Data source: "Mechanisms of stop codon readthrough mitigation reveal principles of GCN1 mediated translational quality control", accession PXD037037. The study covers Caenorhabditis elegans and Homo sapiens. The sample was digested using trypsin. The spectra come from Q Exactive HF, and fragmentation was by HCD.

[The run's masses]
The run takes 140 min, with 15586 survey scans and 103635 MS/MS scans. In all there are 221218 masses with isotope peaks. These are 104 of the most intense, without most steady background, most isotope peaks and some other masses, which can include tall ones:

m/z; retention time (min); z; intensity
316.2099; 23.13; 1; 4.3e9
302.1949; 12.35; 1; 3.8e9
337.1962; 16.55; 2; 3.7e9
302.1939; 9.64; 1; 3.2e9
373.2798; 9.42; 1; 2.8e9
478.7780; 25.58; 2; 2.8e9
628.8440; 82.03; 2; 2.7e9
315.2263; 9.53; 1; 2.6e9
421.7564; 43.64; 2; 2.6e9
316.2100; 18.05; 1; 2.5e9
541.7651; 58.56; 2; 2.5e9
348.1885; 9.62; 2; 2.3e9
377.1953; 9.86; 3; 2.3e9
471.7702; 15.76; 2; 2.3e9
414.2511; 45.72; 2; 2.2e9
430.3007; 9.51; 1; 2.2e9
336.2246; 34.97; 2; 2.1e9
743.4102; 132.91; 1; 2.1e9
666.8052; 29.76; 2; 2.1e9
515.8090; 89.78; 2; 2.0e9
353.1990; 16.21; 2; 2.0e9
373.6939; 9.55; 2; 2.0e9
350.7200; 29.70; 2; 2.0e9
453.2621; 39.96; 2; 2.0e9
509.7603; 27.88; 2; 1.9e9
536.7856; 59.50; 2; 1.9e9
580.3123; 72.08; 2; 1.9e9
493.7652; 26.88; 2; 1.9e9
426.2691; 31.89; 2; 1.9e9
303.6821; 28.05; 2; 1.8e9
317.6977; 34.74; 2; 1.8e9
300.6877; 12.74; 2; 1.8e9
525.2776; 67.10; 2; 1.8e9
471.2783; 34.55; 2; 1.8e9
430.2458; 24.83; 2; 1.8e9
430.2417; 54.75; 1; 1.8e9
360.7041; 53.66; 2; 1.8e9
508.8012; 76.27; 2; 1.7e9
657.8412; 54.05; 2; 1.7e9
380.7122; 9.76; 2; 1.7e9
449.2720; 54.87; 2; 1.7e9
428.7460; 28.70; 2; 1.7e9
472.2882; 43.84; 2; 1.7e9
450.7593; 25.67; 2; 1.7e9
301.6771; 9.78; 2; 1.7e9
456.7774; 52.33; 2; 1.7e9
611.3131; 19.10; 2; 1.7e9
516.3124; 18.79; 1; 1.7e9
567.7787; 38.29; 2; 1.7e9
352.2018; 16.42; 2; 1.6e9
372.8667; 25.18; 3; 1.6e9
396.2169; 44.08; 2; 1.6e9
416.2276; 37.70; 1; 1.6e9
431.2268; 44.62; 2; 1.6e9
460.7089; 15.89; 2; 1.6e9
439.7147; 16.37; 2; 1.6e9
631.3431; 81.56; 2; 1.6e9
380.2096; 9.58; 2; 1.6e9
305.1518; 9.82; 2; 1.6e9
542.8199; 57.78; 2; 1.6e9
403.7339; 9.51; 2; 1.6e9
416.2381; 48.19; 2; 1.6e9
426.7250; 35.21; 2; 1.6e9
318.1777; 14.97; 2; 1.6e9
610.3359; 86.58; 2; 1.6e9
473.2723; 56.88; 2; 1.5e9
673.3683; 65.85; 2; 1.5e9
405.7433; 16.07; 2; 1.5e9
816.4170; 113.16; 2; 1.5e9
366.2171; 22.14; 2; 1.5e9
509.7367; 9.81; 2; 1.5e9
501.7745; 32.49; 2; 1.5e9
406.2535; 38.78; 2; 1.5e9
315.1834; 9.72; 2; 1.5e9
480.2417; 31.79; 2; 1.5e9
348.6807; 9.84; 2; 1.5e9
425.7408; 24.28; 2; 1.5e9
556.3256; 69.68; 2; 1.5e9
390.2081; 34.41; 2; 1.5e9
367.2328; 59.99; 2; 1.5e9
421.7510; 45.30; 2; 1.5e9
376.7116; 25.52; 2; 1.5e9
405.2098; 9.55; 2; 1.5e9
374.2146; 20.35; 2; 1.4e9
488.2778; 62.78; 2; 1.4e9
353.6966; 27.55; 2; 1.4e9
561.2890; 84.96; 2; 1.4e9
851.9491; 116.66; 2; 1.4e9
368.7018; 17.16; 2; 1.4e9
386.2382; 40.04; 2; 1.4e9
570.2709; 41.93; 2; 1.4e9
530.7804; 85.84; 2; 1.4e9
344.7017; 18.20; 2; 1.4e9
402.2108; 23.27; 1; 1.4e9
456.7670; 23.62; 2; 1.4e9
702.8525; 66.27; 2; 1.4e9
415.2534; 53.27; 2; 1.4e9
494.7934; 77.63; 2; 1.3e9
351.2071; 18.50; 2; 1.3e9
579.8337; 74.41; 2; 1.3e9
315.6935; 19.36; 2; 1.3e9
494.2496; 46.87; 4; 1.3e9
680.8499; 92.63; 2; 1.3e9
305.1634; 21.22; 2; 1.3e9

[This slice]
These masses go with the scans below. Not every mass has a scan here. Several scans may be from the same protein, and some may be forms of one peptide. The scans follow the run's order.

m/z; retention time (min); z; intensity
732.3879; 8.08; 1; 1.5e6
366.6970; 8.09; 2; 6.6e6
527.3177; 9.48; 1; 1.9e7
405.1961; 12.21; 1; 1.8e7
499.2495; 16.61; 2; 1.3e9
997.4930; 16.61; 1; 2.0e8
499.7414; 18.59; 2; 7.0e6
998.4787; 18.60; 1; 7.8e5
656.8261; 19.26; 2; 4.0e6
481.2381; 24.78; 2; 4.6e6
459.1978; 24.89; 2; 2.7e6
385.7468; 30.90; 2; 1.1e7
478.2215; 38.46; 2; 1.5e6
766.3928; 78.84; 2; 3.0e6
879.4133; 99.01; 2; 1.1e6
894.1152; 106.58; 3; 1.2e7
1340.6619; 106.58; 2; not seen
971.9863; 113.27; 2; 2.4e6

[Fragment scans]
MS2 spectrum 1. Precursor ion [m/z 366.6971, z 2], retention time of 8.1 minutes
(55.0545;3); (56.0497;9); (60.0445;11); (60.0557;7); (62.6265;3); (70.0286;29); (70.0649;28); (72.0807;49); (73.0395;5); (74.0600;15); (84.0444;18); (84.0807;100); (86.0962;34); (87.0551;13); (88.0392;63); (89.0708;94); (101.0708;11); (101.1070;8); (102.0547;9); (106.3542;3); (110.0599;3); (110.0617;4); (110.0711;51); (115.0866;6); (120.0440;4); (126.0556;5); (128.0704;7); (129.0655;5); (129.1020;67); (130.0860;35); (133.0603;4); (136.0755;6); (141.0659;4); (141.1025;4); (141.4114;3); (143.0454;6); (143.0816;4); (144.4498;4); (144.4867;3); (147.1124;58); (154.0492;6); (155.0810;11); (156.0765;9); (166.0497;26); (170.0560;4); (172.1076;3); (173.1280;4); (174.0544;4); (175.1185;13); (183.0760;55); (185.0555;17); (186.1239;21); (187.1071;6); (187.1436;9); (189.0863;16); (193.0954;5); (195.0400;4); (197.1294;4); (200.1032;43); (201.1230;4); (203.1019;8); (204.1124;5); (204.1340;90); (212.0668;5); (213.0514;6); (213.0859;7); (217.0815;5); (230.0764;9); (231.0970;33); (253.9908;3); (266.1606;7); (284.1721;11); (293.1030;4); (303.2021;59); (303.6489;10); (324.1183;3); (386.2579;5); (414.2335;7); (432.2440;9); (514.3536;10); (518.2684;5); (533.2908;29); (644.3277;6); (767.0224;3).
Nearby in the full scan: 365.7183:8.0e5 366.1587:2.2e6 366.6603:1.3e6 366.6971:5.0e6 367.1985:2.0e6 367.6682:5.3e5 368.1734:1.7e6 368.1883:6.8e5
Rank 1: AQTEVGK
Posterior probability: 98%
Fragment ions: 72.0807 -> imm V, 74.0600 -> imm T, 84.0444 -> imm E-H2O, 84.0807 -> imm K-NH3, 101.0708 -> imm Q, 101.1070 -> imm K, 102.0547 -> imm E, 129.1020 -> y1-H2O, 130.0860 -> y1-NH3, 147.1124 -> y1, 172.1076 -> a2, 183.0760 -> b2-NH3, 186.1239 -> y2-H2O, 187.1071 -> y2-NH3, 200.1032 -> b2, 204.1340 -> y2, 303.2021 -> y3, 414.2335 -> y4-H2O, 432.2440 -> y4, 533.2908 -> y5, 644.3277 -> y6-NH3

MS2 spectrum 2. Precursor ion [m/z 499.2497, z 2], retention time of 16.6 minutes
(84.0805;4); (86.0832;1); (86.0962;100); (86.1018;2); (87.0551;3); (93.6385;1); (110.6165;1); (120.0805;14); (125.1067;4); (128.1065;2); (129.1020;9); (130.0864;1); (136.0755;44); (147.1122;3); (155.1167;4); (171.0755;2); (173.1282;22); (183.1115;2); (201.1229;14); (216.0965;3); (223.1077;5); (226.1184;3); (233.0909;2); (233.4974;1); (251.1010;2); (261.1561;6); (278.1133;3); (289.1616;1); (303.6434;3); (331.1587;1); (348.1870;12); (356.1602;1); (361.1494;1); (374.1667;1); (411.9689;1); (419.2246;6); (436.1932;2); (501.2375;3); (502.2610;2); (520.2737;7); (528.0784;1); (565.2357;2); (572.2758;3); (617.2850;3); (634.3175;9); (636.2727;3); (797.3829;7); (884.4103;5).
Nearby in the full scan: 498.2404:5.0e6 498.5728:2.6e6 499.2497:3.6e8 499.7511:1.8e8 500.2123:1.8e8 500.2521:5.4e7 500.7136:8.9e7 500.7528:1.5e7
Rank 1: LSYNTASNK
Posterior probability: 99%
Fragment ions: 84.0805 -> imm K-NH3, 86.0962 -> imm L/I, 87.0551 -> imm N, 129.1020 -> y1-H2O, 130.0864 -> y1-NH3, 136.0755 -> imm Y, 147.1122 -> y1, 173.1282 -> a2, 183.1115 -> b2-H2O, 201.1229 -> b2, 216.0965 -> int NT, 223.1077 -> int SY-CO, 233.0909 -> int SY-H2O, 251.1010 -> int SY, 261.1561 -> y2, 278.1133 -> int YN, 331.1587 -> y3-NH3, 348.1870 -> y3, 374.1667 -> int NTAS, 419.2246 -> y4, 502.2610 -> y5-H2O, 520.2737 -> y5, 617.2850 -> y6-NH3, 634.3175 -> y6, 797.3829 -> y7, 884.4103 -> y8

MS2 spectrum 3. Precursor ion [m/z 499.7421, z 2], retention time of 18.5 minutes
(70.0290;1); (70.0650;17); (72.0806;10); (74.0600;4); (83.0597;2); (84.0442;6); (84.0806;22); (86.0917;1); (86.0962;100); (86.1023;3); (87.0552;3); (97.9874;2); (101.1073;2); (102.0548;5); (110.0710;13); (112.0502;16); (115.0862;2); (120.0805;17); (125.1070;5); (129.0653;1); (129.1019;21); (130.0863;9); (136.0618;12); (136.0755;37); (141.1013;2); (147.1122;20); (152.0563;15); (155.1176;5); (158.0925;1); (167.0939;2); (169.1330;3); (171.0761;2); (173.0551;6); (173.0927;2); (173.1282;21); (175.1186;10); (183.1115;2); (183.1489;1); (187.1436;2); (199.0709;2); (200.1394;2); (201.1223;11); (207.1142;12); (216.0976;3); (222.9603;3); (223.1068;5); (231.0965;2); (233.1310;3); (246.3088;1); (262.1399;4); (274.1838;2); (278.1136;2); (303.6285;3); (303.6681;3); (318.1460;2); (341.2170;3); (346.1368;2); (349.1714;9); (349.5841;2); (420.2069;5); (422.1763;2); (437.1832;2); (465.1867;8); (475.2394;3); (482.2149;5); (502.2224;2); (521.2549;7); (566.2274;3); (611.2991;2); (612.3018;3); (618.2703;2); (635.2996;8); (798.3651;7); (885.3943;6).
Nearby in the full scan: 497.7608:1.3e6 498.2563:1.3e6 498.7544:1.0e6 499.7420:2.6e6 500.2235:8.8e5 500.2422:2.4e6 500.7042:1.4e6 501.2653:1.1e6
Compared with scan 2, the neutral mass is about 0.98 Da heavier. The peaks in common include that scan's b2 and y1. Moved by the same mass: that scan's y2 to 262.1399, y3 to 349.1714, y4 to 420.2069, y5 to 521.2549, y6 to 635.2996.
Rank 1: LSYNTASN[Deamidated]K
Posterior probability: 99%
Fragment ions: 74.0600 -> imm T, 84.0806 -> imm K-NH3, 86.0962 -> imm L/I, 87.0552 -> imm N, 101.1073 -> imm K, 129.1019 -> y1-H2O, 130.0863 -> y1-NH3, 136.0755 -> imm Y, 147.1122 -> y1, 173.0927 -> int TA, 173.1282 -> a2, 183.1115 -> b2-H2O, 201.1223 -> b2, 216.0976 -> int NT, 262.1399 -> y2, 278.1136 -> int YN, 349.1714 -> y3, 420.2069 -> y4, 521.2549 -> y5, 618.2703 -> y6-NH3, 635.2996 -> y6, 798.3651 -> y7, 885.3943 -> y8

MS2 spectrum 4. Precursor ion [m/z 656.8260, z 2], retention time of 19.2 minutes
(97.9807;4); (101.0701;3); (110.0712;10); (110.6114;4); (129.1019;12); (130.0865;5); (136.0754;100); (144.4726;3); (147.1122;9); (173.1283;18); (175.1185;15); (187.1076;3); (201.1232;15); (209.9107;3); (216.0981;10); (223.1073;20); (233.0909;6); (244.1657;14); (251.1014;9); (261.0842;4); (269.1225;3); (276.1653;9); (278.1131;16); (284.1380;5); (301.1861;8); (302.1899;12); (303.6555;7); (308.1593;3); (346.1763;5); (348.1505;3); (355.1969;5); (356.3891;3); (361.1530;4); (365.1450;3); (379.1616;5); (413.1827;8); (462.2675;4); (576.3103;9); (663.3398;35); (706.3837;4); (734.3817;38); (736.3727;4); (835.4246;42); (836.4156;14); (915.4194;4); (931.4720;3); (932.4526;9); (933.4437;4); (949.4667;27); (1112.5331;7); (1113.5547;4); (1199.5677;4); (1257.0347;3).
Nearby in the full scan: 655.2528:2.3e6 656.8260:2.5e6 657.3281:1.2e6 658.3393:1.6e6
Relative to scan 2, this peptide measures about 315.15 Da heavier. The peaks in common include that scan's b2. Shifted by that mass: scan 2's y1 to 462.2675 (y3 here), y2 to 576.3103 (y4 here), y3 to 663.3398 (y5 here), y4 to 734.3817 (y6 here), y5 to 835.4246 (y7 here).
Rank 1: LSYNTASNK[Carboxymethyl]TR
Posterior probability: 75%
Fragment ions: 136.0754 -> imm Y, 173.1283 -> a2, 175.1185 -> y1, 201.1232 -> b2, 216.0981 -> int NT, 223.1073 -> int SY-CO, 233.0909 -> int SY-H2O, 251.1014 -> int SY, 276.1653 -> y2, 278.1131 -> int YN, 346.1763 -> b3-H2O, 361.1530 -> int YNT-H2O, 365.1450 -> int SYN, 379.1616 -> int YNT, 462.2675 -> y3, 576.3103 -> y4, 663.3398 -> y5, 734.3817 -> y6, 835.4246 -> y7, 932.4526 -> y8-NH3, 949.4667 -> y8, 1112.5331 -> y9, 1199.5677 -> y10

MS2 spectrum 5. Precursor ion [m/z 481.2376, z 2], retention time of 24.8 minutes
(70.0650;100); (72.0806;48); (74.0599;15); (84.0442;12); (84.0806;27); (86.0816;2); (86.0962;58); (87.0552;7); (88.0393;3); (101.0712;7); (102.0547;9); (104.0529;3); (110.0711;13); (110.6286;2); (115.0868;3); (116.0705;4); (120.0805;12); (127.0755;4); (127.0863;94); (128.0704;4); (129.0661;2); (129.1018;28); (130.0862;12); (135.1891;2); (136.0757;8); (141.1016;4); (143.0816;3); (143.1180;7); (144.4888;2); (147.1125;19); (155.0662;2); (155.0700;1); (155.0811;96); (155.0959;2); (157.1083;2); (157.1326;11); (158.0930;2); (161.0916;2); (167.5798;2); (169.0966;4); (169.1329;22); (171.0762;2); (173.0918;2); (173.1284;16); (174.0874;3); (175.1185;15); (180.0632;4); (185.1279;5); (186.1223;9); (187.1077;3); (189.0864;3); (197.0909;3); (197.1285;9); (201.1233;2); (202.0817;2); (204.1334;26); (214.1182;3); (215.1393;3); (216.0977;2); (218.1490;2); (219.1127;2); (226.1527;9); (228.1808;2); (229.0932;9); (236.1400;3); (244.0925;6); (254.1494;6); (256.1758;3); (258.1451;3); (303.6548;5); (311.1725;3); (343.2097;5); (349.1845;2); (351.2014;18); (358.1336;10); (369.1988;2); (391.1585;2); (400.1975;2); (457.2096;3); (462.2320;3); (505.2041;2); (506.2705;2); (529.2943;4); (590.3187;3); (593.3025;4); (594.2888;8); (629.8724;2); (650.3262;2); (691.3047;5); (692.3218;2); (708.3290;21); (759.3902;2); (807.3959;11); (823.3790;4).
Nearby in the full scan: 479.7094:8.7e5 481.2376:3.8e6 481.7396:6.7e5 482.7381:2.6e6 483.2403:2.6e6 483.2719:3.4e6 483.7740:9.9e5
Rank 1: GPVNNEFGK
Posterior probability: 99%
Fragment ions: 70.0650 -> imm P, 72.0806 -> imm V, 84.0442 -> imm E-H2O, 84.0806 -> imm K-NH3, 87.0552 -> imm N, 102.0547 -> imm E, 120.0805 -> imm F, 127.0863 -> a2, 129.1018 -> y1-H2O, 130.0862 -> y1-NH3, 147.1125 -> y1, 155.0811 -> b2, 169.1329 -> int PV-CO, 186.1223 -> y2-H2O, 187.1077 -> y2-NH3, 197.1285 -> int PV, 204.1334 -> y2, 214.1182 -> int VN, 216.0977 -> int NE-CO, 226.1527 -> a3, 229.0932 -> int NN, 236.1400 -> b3-H2O, 244.0925 -> int NE, 254.1494 -> b3, 311.1725 -> int PVN, 351.2014 -> y3, 358.1336 -> int NNE, 391.1585 -> int NEF, 462.2320 -> y4-H2O, 505.2041 -> int NNEF, 594.2888 -> y5, 691.3047 -> y6-NH3, 708.3290 -> y6, 807.3959 -> y7

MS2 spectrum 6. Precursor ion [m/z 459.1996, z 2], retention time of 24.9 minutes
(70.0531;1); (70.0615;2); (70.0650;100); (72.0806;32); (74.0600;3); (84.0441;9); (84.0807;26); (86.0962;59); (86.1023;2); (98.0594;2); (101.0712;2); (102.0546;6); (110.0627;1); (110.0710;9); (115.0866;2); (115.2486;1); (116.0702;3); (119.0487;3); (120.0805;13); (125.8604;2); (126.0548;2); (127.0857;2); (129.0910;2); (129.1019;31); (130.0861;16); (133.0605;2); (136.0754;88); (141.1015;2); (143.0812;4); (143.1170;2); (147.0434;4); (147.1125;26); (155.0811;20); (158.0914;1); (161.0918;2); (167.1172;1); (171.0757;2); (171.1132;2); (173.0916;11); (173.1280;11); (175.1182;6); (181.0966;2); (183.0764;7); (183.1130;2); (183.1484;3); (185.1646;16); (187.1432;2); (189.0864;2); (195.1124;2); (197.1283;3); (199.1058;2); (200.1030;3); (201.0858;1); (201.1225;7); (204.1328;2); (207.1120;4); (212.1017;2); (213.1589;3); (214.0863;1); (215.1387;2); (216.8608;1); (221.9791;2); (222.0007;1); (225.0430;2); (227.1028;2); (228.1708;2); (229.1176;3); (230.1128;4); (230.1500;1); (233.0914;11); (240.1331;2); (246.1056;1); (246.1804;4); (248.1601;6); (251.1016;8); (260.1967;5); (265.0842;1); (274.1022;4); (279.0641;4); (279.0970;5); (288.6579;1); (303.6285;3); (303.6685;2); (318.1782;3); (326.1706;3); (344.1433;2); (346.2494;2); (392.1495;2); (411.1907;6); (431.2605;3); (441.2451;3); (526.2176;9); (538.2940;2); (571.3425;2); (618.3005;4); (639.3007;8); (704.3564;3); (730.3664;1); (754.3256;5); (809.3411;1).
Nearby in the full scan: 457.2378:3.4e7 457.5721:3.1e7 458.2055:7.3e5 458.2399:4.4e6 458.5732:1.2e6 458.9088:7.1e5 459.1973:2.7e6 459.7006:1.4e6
Rank 1: YDIDM[Dioxidation]TK
Posterior probability: 75%
Fragment ions: 74.0600 -> imm T, 84.0807 -> imm K-NH3, 86.0962 -> imm L/I, 129.1019 -> y1-H2O, 130.0861 -> y1-NH3, 136.0754 -> imm Y, 147.1125 -> y1, 230.1500 -> y2-H2O, 248.1601 -> y2, 251.1016 -> a2, 279.0970 -> b2, 344.1433 -> int DID, 392.1495 -> int IDM[Dioxidation], 411.1907 -> y3, 526.2176 -> y4, 639.3007 -> y5, 754.3256 -> y6

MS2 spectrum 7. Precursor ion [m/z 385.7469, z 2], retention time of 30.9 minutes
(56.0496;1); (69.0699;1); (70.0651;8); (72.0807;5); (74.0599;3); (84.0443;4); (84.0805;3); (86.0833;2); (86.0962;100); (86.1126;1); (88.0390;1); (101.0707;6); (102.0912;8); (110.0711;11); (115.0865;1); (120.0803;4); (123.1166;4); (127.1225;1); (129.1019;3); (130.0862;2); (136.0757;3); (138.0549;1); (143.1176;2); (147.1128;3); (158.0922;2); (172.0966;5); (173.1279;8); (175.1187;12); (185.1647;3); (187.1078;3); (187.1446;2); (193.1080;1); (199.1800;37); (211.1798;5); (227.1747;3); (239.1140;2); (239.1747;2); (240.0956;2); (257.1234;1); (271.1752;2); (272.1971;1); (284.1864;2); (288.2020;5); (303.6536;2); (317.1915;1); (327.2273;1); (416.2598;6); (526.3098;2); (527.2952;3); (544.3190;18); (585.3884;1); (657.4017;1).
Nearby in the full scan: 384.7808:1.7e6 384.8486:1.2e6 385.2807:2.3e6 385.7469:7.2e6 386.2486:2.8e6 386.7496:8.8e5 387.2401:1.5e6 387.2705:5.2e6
Rank 1: LLQVAAR
Posterior probability: 90%
Could also be: LIANAIR [10%]
Fragment ions (best match): 72.0807 -> imm V, 84.0443 -> imm Q-NH3, 86.0962 -> imm L/I, 101.0707 -> imm Q, 158.0922 -> y1-NH3, 175.1187 -> y1, 199.1800 -> a2, 227.1747 -> b2, 317.1915 -> y3, 416.2598 -> y4, 527.2952 -> y5-NH3, 544.3190 -> y5, 657.4017 -> y6

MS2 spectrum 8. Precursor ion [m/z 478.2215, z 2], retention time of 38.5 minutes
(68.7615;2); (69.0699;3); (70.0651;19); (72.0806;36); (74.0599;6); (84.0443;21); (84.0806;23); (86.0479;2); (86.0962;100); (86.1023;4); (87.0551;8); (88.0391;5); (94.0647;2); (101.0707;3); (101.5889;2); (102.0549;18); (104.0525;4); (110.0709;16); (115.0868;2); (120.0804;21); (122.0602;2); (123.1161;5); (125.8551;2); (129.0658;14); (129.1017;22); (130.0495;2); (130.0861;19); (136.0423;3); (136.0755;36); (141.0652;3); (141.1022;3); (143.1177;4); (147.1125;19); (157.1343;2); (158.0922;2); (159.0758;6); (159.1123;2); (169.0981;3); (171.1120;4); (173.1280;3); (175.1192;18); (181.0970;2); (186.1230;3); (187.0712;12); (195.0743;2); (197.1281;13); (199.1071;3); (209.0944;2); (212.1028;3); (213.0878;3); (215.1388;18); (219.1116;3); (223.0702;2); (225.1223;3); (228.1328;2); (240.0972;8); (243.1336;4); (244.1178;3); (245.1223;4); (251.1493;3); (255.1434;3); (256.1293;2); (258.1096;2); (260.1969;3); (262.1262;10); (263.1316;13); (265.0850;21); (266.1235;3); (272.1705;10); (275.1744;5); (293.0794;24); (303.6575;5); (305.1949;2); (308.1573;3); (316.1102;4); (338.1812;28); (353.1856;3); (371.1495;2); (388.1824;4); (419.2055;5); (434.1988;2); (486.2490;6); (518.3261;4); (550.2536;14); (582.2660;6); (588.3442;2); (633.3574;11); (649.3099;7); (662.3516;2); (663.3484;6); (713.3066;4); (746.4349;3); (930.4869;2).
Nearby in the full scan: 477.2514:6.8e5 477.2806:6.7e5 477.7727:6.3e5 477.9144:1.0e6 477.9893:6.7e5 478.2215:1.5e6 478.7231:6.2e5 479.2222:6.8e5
Rank 1: ELYMM[Oxidation]PR
Posterior probability: 95%
Fragment ions: 70.0651 -> imm P, 84.0443 -> imm E-H2O, 86.0962 -> imm L/I, 102.0549 -> a1, 104.0525 -> imm M, 136.0755 -> imm Y, 158.0922 -> y1-NH3, 175.1192 -> y1, 215.1388 -> a2, 225.1223 -> b2-H2O, 243.1336 -> b2, 255.1434 -> y2-NH3, 272.1705 -> y2, 388.1824 -> b3-H2O, 419.2055 -> y3, 486.2490 -> y4-CH4SO, 550.2536 -> y4, 649.3099 -> y5-CH4SO, 713.3066 -> y5

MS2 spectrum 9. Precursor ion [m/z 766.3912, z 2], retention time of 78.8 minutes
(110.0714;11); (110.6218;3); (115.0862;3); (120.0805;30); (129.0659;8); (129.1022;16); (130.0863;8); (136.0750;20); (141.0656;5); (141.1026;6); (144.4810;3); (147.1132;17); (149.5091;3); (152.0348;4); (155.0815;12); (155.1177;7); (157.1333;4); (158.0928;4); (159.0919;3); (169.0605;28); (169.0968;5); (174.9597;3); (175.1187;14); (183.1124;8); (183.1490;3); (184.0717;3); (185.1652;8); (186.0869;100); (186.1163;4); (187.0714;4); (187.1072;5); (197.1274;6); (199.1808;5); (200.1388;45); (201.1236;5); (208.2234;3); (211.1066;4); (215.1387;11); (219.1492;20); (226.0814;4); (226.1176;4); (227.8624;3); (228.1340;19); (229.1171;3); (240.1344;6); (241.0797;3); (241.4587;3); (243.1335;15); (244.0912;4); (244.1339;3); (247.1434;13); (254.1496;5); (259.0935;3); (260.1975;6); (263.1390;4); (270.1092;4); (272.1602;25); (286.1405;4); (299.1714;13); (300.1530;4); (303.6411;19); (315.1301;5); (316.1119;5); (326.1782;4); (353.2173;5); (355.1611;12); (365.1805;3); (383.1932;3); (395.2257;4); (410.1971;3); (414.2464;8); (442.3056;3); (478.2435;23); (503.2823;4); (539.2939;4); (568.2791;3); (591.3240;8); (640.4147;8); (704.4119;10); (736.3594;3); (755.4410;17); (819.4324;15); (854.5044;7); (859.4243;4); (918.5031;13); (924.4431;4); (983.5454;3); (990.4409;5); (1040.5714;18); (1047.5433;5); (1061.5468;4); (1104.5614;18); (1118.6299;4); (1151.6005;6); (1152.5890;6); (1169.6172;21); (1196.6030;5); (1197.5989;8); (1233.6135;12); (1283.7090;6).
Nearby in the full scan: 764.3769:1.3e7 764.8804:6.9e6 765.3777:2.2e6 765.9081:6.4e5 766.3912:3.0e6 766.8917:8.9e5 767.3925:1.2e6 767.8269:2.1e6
Rank 1: GQIEGEVDLIGM[Oxidation]VR
Posterior probability: 99%
Fragment ions: 158.0928 -> a2, 169.0605 -> b2-NH3, 175.1187 -> y1, 186.0869 -> b2, 286.1405 -> int GEV, 299.1714 -> b3, 300.1530 -> int IEG, 316.1119 -> int EGE, 410.1971 -> b4-H2O, 414.2464 -> y4-CH4SO, 478.2435 -> y4, 591.3240 -> y5, 640.4147 -> y6-CH4SO, 704.4119 -> y6, 755.4410 -> y7-CH4SO, 819.4324 -> y7, 854.5044 -> y8-CH4SO, 918.5031 -> y8, 924.4431 -> b9-NH3, 983.5454 -> y9-CH4SO, 1040.5714 -> y10-CH4SO, 1047.5433 -> y9, 1104.5614 -> y10, 1169.6172 -> y11-CH4SO, 1233.6135 -> y11

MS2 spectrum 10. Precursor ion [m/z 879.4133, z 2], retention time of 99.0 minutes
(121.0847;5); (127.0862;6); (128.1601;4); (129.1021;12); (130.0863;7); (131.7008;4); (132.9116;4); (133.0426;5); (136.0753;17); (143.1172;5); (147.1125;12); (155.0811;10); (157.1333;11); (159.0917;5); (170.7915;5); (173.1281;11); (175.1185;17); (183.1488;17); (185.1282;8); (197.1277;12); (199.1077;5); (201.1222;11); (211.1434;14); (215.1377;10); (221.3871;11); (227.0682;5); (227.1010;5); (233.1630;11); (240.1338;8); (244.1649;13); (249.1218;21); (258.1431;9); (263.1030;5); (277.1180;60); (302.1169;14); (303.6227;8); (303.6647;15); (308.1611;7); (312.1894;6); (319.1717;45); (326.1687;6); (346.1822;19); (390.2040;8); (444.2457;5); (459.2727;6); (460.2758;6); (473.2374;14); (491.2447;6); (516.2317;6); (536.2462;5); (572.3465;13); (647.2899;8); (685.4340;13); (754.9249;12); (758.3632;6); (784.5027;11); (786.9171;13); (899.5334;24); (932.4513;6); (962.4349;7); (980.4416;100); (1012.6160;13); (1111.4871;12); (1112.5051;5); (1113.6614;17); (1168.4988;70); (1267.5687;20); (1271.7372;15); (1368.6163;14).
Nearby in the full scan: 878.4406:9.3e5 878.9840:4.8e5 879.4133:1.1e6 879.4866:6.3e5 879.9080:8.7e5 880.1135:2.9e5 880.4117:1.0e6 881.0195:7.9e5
Rank 1: FEITVGMPFSSGADGSR
Posterior probability: 99%
Fragment ions: 173.1281 -> int TV-CO, 175.1185 -> y1, 197.1277 -> int IT-H2O, 201.1222 -> int TV, 215.1377 -> int IT, 240.1338 -> int TVG-H2O, 249.1218 -> a2, 258.1431 -> int TVG, 277.1180 -> b2, 319.1717 -> y3, 390.2040 -> b3, 473.2374 -> b4-H2O, 491.2447 -> b4, 962.4349 -> y10-H2O, 980.4416 -> y10, 1111.4871 -> y11, 1168.4988 -> y12, 1267.5687 -> y13, 1368.6163 -> y14
Apparently also in the isolation window: ALPGM[Oxidation]GTTIDVILINGR, charge 2, m/z 878.99; its peaks: 185.1282 -> b2, 346.1822 -> y3, 572.3465 -> y5, 685.4340 -> y6, 784.5027 -> y7, 899.5334 -> y8, 1012.6160 -> y9, 1113.6614 -> y10, 1271.7372 -> y12

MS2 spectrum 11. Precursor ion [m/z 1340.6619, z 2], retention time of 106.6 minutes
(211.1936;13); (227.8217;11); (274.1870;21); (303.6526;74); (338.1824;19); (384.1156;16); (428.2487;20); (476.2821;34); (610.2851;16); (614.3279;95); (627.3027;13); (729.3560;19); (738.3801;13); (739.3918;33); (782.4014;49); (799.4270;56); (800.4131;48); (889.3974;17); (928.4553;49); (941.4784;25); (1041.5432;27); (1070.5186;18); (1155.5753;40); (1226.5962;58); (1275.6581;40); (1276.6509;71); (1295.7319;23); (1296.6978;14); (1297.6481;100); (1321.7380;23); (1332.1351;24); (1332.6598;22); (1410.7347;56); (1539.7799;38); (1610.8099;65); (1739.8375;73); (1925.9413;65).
Rank 1: LLNNGDKWEAEIAANIQADYLYR
Posterior probability: 90%
Fragment ions: 338.1824 -> y2, 610.2851 -> b6-NH3, 614.3279 -> y4, 627.3027 -> b6, 729.3560 -> y5, 738.3801 -> b7-NH3, 928.4553 -> y7, 941.4784 -> b8, 1041.5432 -> y8, 1070.5186 -> b9, 1155.5753 -> y9, 1226.5962 -> y10, 1297.6481 -> y11, 1332.1351 -> precursor-NH3^2+, 1410.7347 -> y12, 1539.7799 -> y13, 1610.8099 -> y14, 1739.8375 -> y15, 1925.9413 -> y16

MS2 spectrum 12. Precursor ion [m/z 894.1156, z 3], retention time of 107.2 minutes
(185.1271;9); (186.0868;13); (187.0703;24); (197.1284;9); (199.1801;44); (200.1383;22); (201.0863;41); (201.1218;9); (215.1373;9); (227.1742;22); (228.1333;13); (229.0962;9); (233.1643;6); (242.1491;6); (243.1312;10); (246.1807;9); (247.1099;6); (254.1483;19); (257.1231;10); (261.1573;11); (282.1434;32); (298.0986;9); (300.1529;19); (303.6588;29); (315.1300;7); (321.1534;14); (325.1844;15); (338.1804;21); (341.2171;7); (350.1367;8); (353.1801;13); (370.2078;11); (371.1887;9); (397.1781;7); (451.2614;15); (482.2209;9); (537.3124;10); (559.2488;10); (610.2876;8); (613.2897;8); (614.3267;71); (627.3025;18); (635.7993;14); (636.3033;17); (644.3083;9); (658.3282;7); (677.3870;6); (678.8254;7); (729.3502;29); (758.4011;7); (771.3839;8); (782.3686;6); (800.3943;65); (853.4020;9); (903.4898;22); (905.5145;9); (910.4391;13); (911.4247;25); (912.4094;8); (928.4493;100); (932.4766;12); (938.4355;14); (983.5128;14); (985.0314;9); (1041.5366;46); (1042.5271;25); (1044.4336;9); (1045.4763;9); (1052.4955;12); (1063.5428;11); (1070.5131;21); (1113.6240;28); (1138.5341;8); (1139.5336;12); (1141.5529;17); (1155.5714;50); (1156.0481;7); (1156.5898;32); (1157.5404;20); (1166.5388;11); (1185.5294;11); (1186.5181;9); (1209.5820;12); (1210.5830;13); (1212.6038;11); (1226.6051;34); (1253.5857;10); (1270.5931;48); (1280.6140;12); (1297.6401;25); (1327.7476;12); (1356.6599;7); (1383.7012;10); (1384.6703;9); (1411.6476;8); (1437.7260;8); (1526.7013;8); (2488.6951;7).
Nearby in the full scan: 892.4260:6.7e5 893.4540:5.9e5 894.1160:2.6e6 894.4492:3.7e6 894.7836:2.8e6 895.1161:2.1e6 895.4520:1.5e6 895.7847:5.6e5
Same neutral mass as scan 11, in a different charge state. Shared peaks include that scan's y2, y4, y5, y7, y8, y9, y10 and y11.
Rank 1: LLNNGDKWEAEIAANIQADYLYR
Posterior probability: 99%
Fragment ions: 185.1271 -> int IA, 186.0868 -> int AN, 187.0703 -> int AD, 199.1801 -> a2, 200.1383 -> int LN-CO, 201.0863 -> int EA, 215.1373 -> int EI-CO, 227.1742 -> b2, 228.1333 -> int LN, 242.1491 -> int IQ, 243.1312 -> int EI, 257.1231 -> int AAN, 315.1300 -> int QAD, 321.1534 -> y2-NH3, 338.1804 -> y2, 341.2171 -> b3, 370.2078 -> int IAAN, 451.2614 -> y3, 559.2488 -> int DKWE, 610.2876 -> b6-NH3, 614.3267 -> y4, 627.3025 -> b6, 635.7993 -> b11^2+, 636.3033 -> b11^2+ isotope, 729.3502 -> y5, 782.3686 -> y6-H2O, 800.3943 -> y6, 910.4391 -> y7-H2O, 911.4247 -> y7-NH3, 928.4493 -> y7, 1041.5366 -> y8, 1042.5271 -> a9, 1052.4955 -> b9-H2O, 1070.5131 -> b9, 1138.5341 -> y9-NH3, 1141.5529 -> b10, 1155.5714 -> y9, 1209.5820 -> y10-NH3, 1210.5830 -> y10-NH3 isotope, 1226.6051 -> y10, 1253.5857 -> b11-NH3, 1270.5931 -> b11, 1280.6140 -> y11-NH3, 1297.6401 -> y11, 1383.7012 -> b12

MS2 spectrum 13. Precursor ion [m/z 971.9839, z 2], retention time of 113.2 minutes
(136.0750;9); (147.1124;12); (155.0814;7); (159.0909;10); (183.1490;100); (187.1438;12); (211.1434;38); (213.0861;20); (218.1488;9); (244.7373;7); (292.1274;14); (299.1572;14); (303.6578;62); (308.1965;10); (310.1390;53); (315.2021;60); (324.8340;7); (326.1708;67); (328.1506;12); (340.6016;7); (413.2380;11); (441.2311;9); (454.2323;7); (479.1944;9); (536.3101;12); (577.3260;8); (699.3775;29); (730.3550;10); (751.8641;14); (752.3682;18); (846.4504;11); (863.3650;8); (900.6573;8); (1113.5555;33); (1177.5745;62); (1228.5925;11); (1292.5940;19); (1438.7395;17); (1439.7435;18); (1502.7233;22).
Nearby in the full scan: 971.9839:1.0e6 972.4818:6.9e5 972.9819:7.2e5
Rank 1: ETPLPIDPSM[Oxidation]FPTWPAK
Posterior probability: 99%
Fragment ions: 147.1124 -> y1, 159.0909 -> imm W, 213.0861 -> b2-H2O, 218.1488 -> y2, 308.1965 -> int PLP, 310.1390 -> b3-H2O, 315.2021 -> y3, 326.1708 -> int PID, 328.1506 -> b3, 413.2380 -> a4, 441.2311 -> b4, 479.1944 -> int PSM[Oxidation]F, 536.3101 -> int PLPID, 699.3775 -> y6, 751.8641 -> y13^2+, 752.3682 -> y13^2+ isotope, 846.4504 -> y7, 1177.5745 -> y10, 1228.5925 -> y11-CH4SO, 1292.5940 -> y11, 1438.7395 -> y13-CH4SO, 1439.7435 -> y13-CH4SO isotope, 1502.7233 -> y13

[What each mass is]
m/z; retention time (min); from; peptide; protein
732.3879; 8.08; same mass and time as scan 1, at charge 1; AQTEVGK; WFS1
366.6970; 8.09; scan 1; AQTEVGK; WFS1
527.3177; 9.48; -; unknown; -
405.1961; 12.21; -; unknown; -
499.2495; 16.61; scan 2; LSYNTASNK; RPL34
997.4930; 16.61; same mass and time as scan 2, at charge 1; LSYNTASNK; RPL34
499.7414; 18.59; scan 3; LSYNTASN[Deamidated]K; RPL34
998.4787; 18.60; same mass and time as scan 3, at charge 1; LSYNTASN[Deamidated]K; RPL34
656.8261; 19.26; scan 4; LSYNTASNK[Carboxymethyl]TR (uncertain); RPL34, if the peptide is right
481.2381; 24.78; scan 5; GPVNNEFGK; ZNF184
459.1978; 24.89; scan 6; YDIDM[Dioxidation]TK (uncertain); NDUFS8 (or a close relative), if the peptide is right
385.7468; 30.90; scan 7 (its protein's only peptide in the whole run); LLQVAAR; GCC1 (rests on one peptide)
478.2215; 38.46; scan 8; ELYMM[Oxidation]PR; SURF1
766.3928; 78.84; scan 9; GQIEGEVDLIGM[Oxidation]VR; SURF1
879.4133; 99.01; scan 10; FEITVGMPFSSGADGSR; WFS1
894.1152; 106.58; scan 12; LLNNGDKWEAEIAANIQADYLYR; NDUFS8
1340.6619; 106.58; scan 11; LLNNGDKWEAEIAANIQADYLYR; NDUFS8
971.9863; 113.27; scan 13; ETPLPIDPSM[Oxidation]FPTWPAK; CDK11B (or a close relative)

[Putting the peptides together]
- Scans 1 and 10: 2 peptides of Wolframin (WFS1, O76024, Homo sapiens). These scans cover residues 102-108 and 775-791 of its 890 residues.
- Scans 8 and 9: 2 peptides of Surfeit locus protein 1 (SURF1, Q15526, Homo sapiens). These scans cover residues 131-137 and 195-208 of its 300 residues.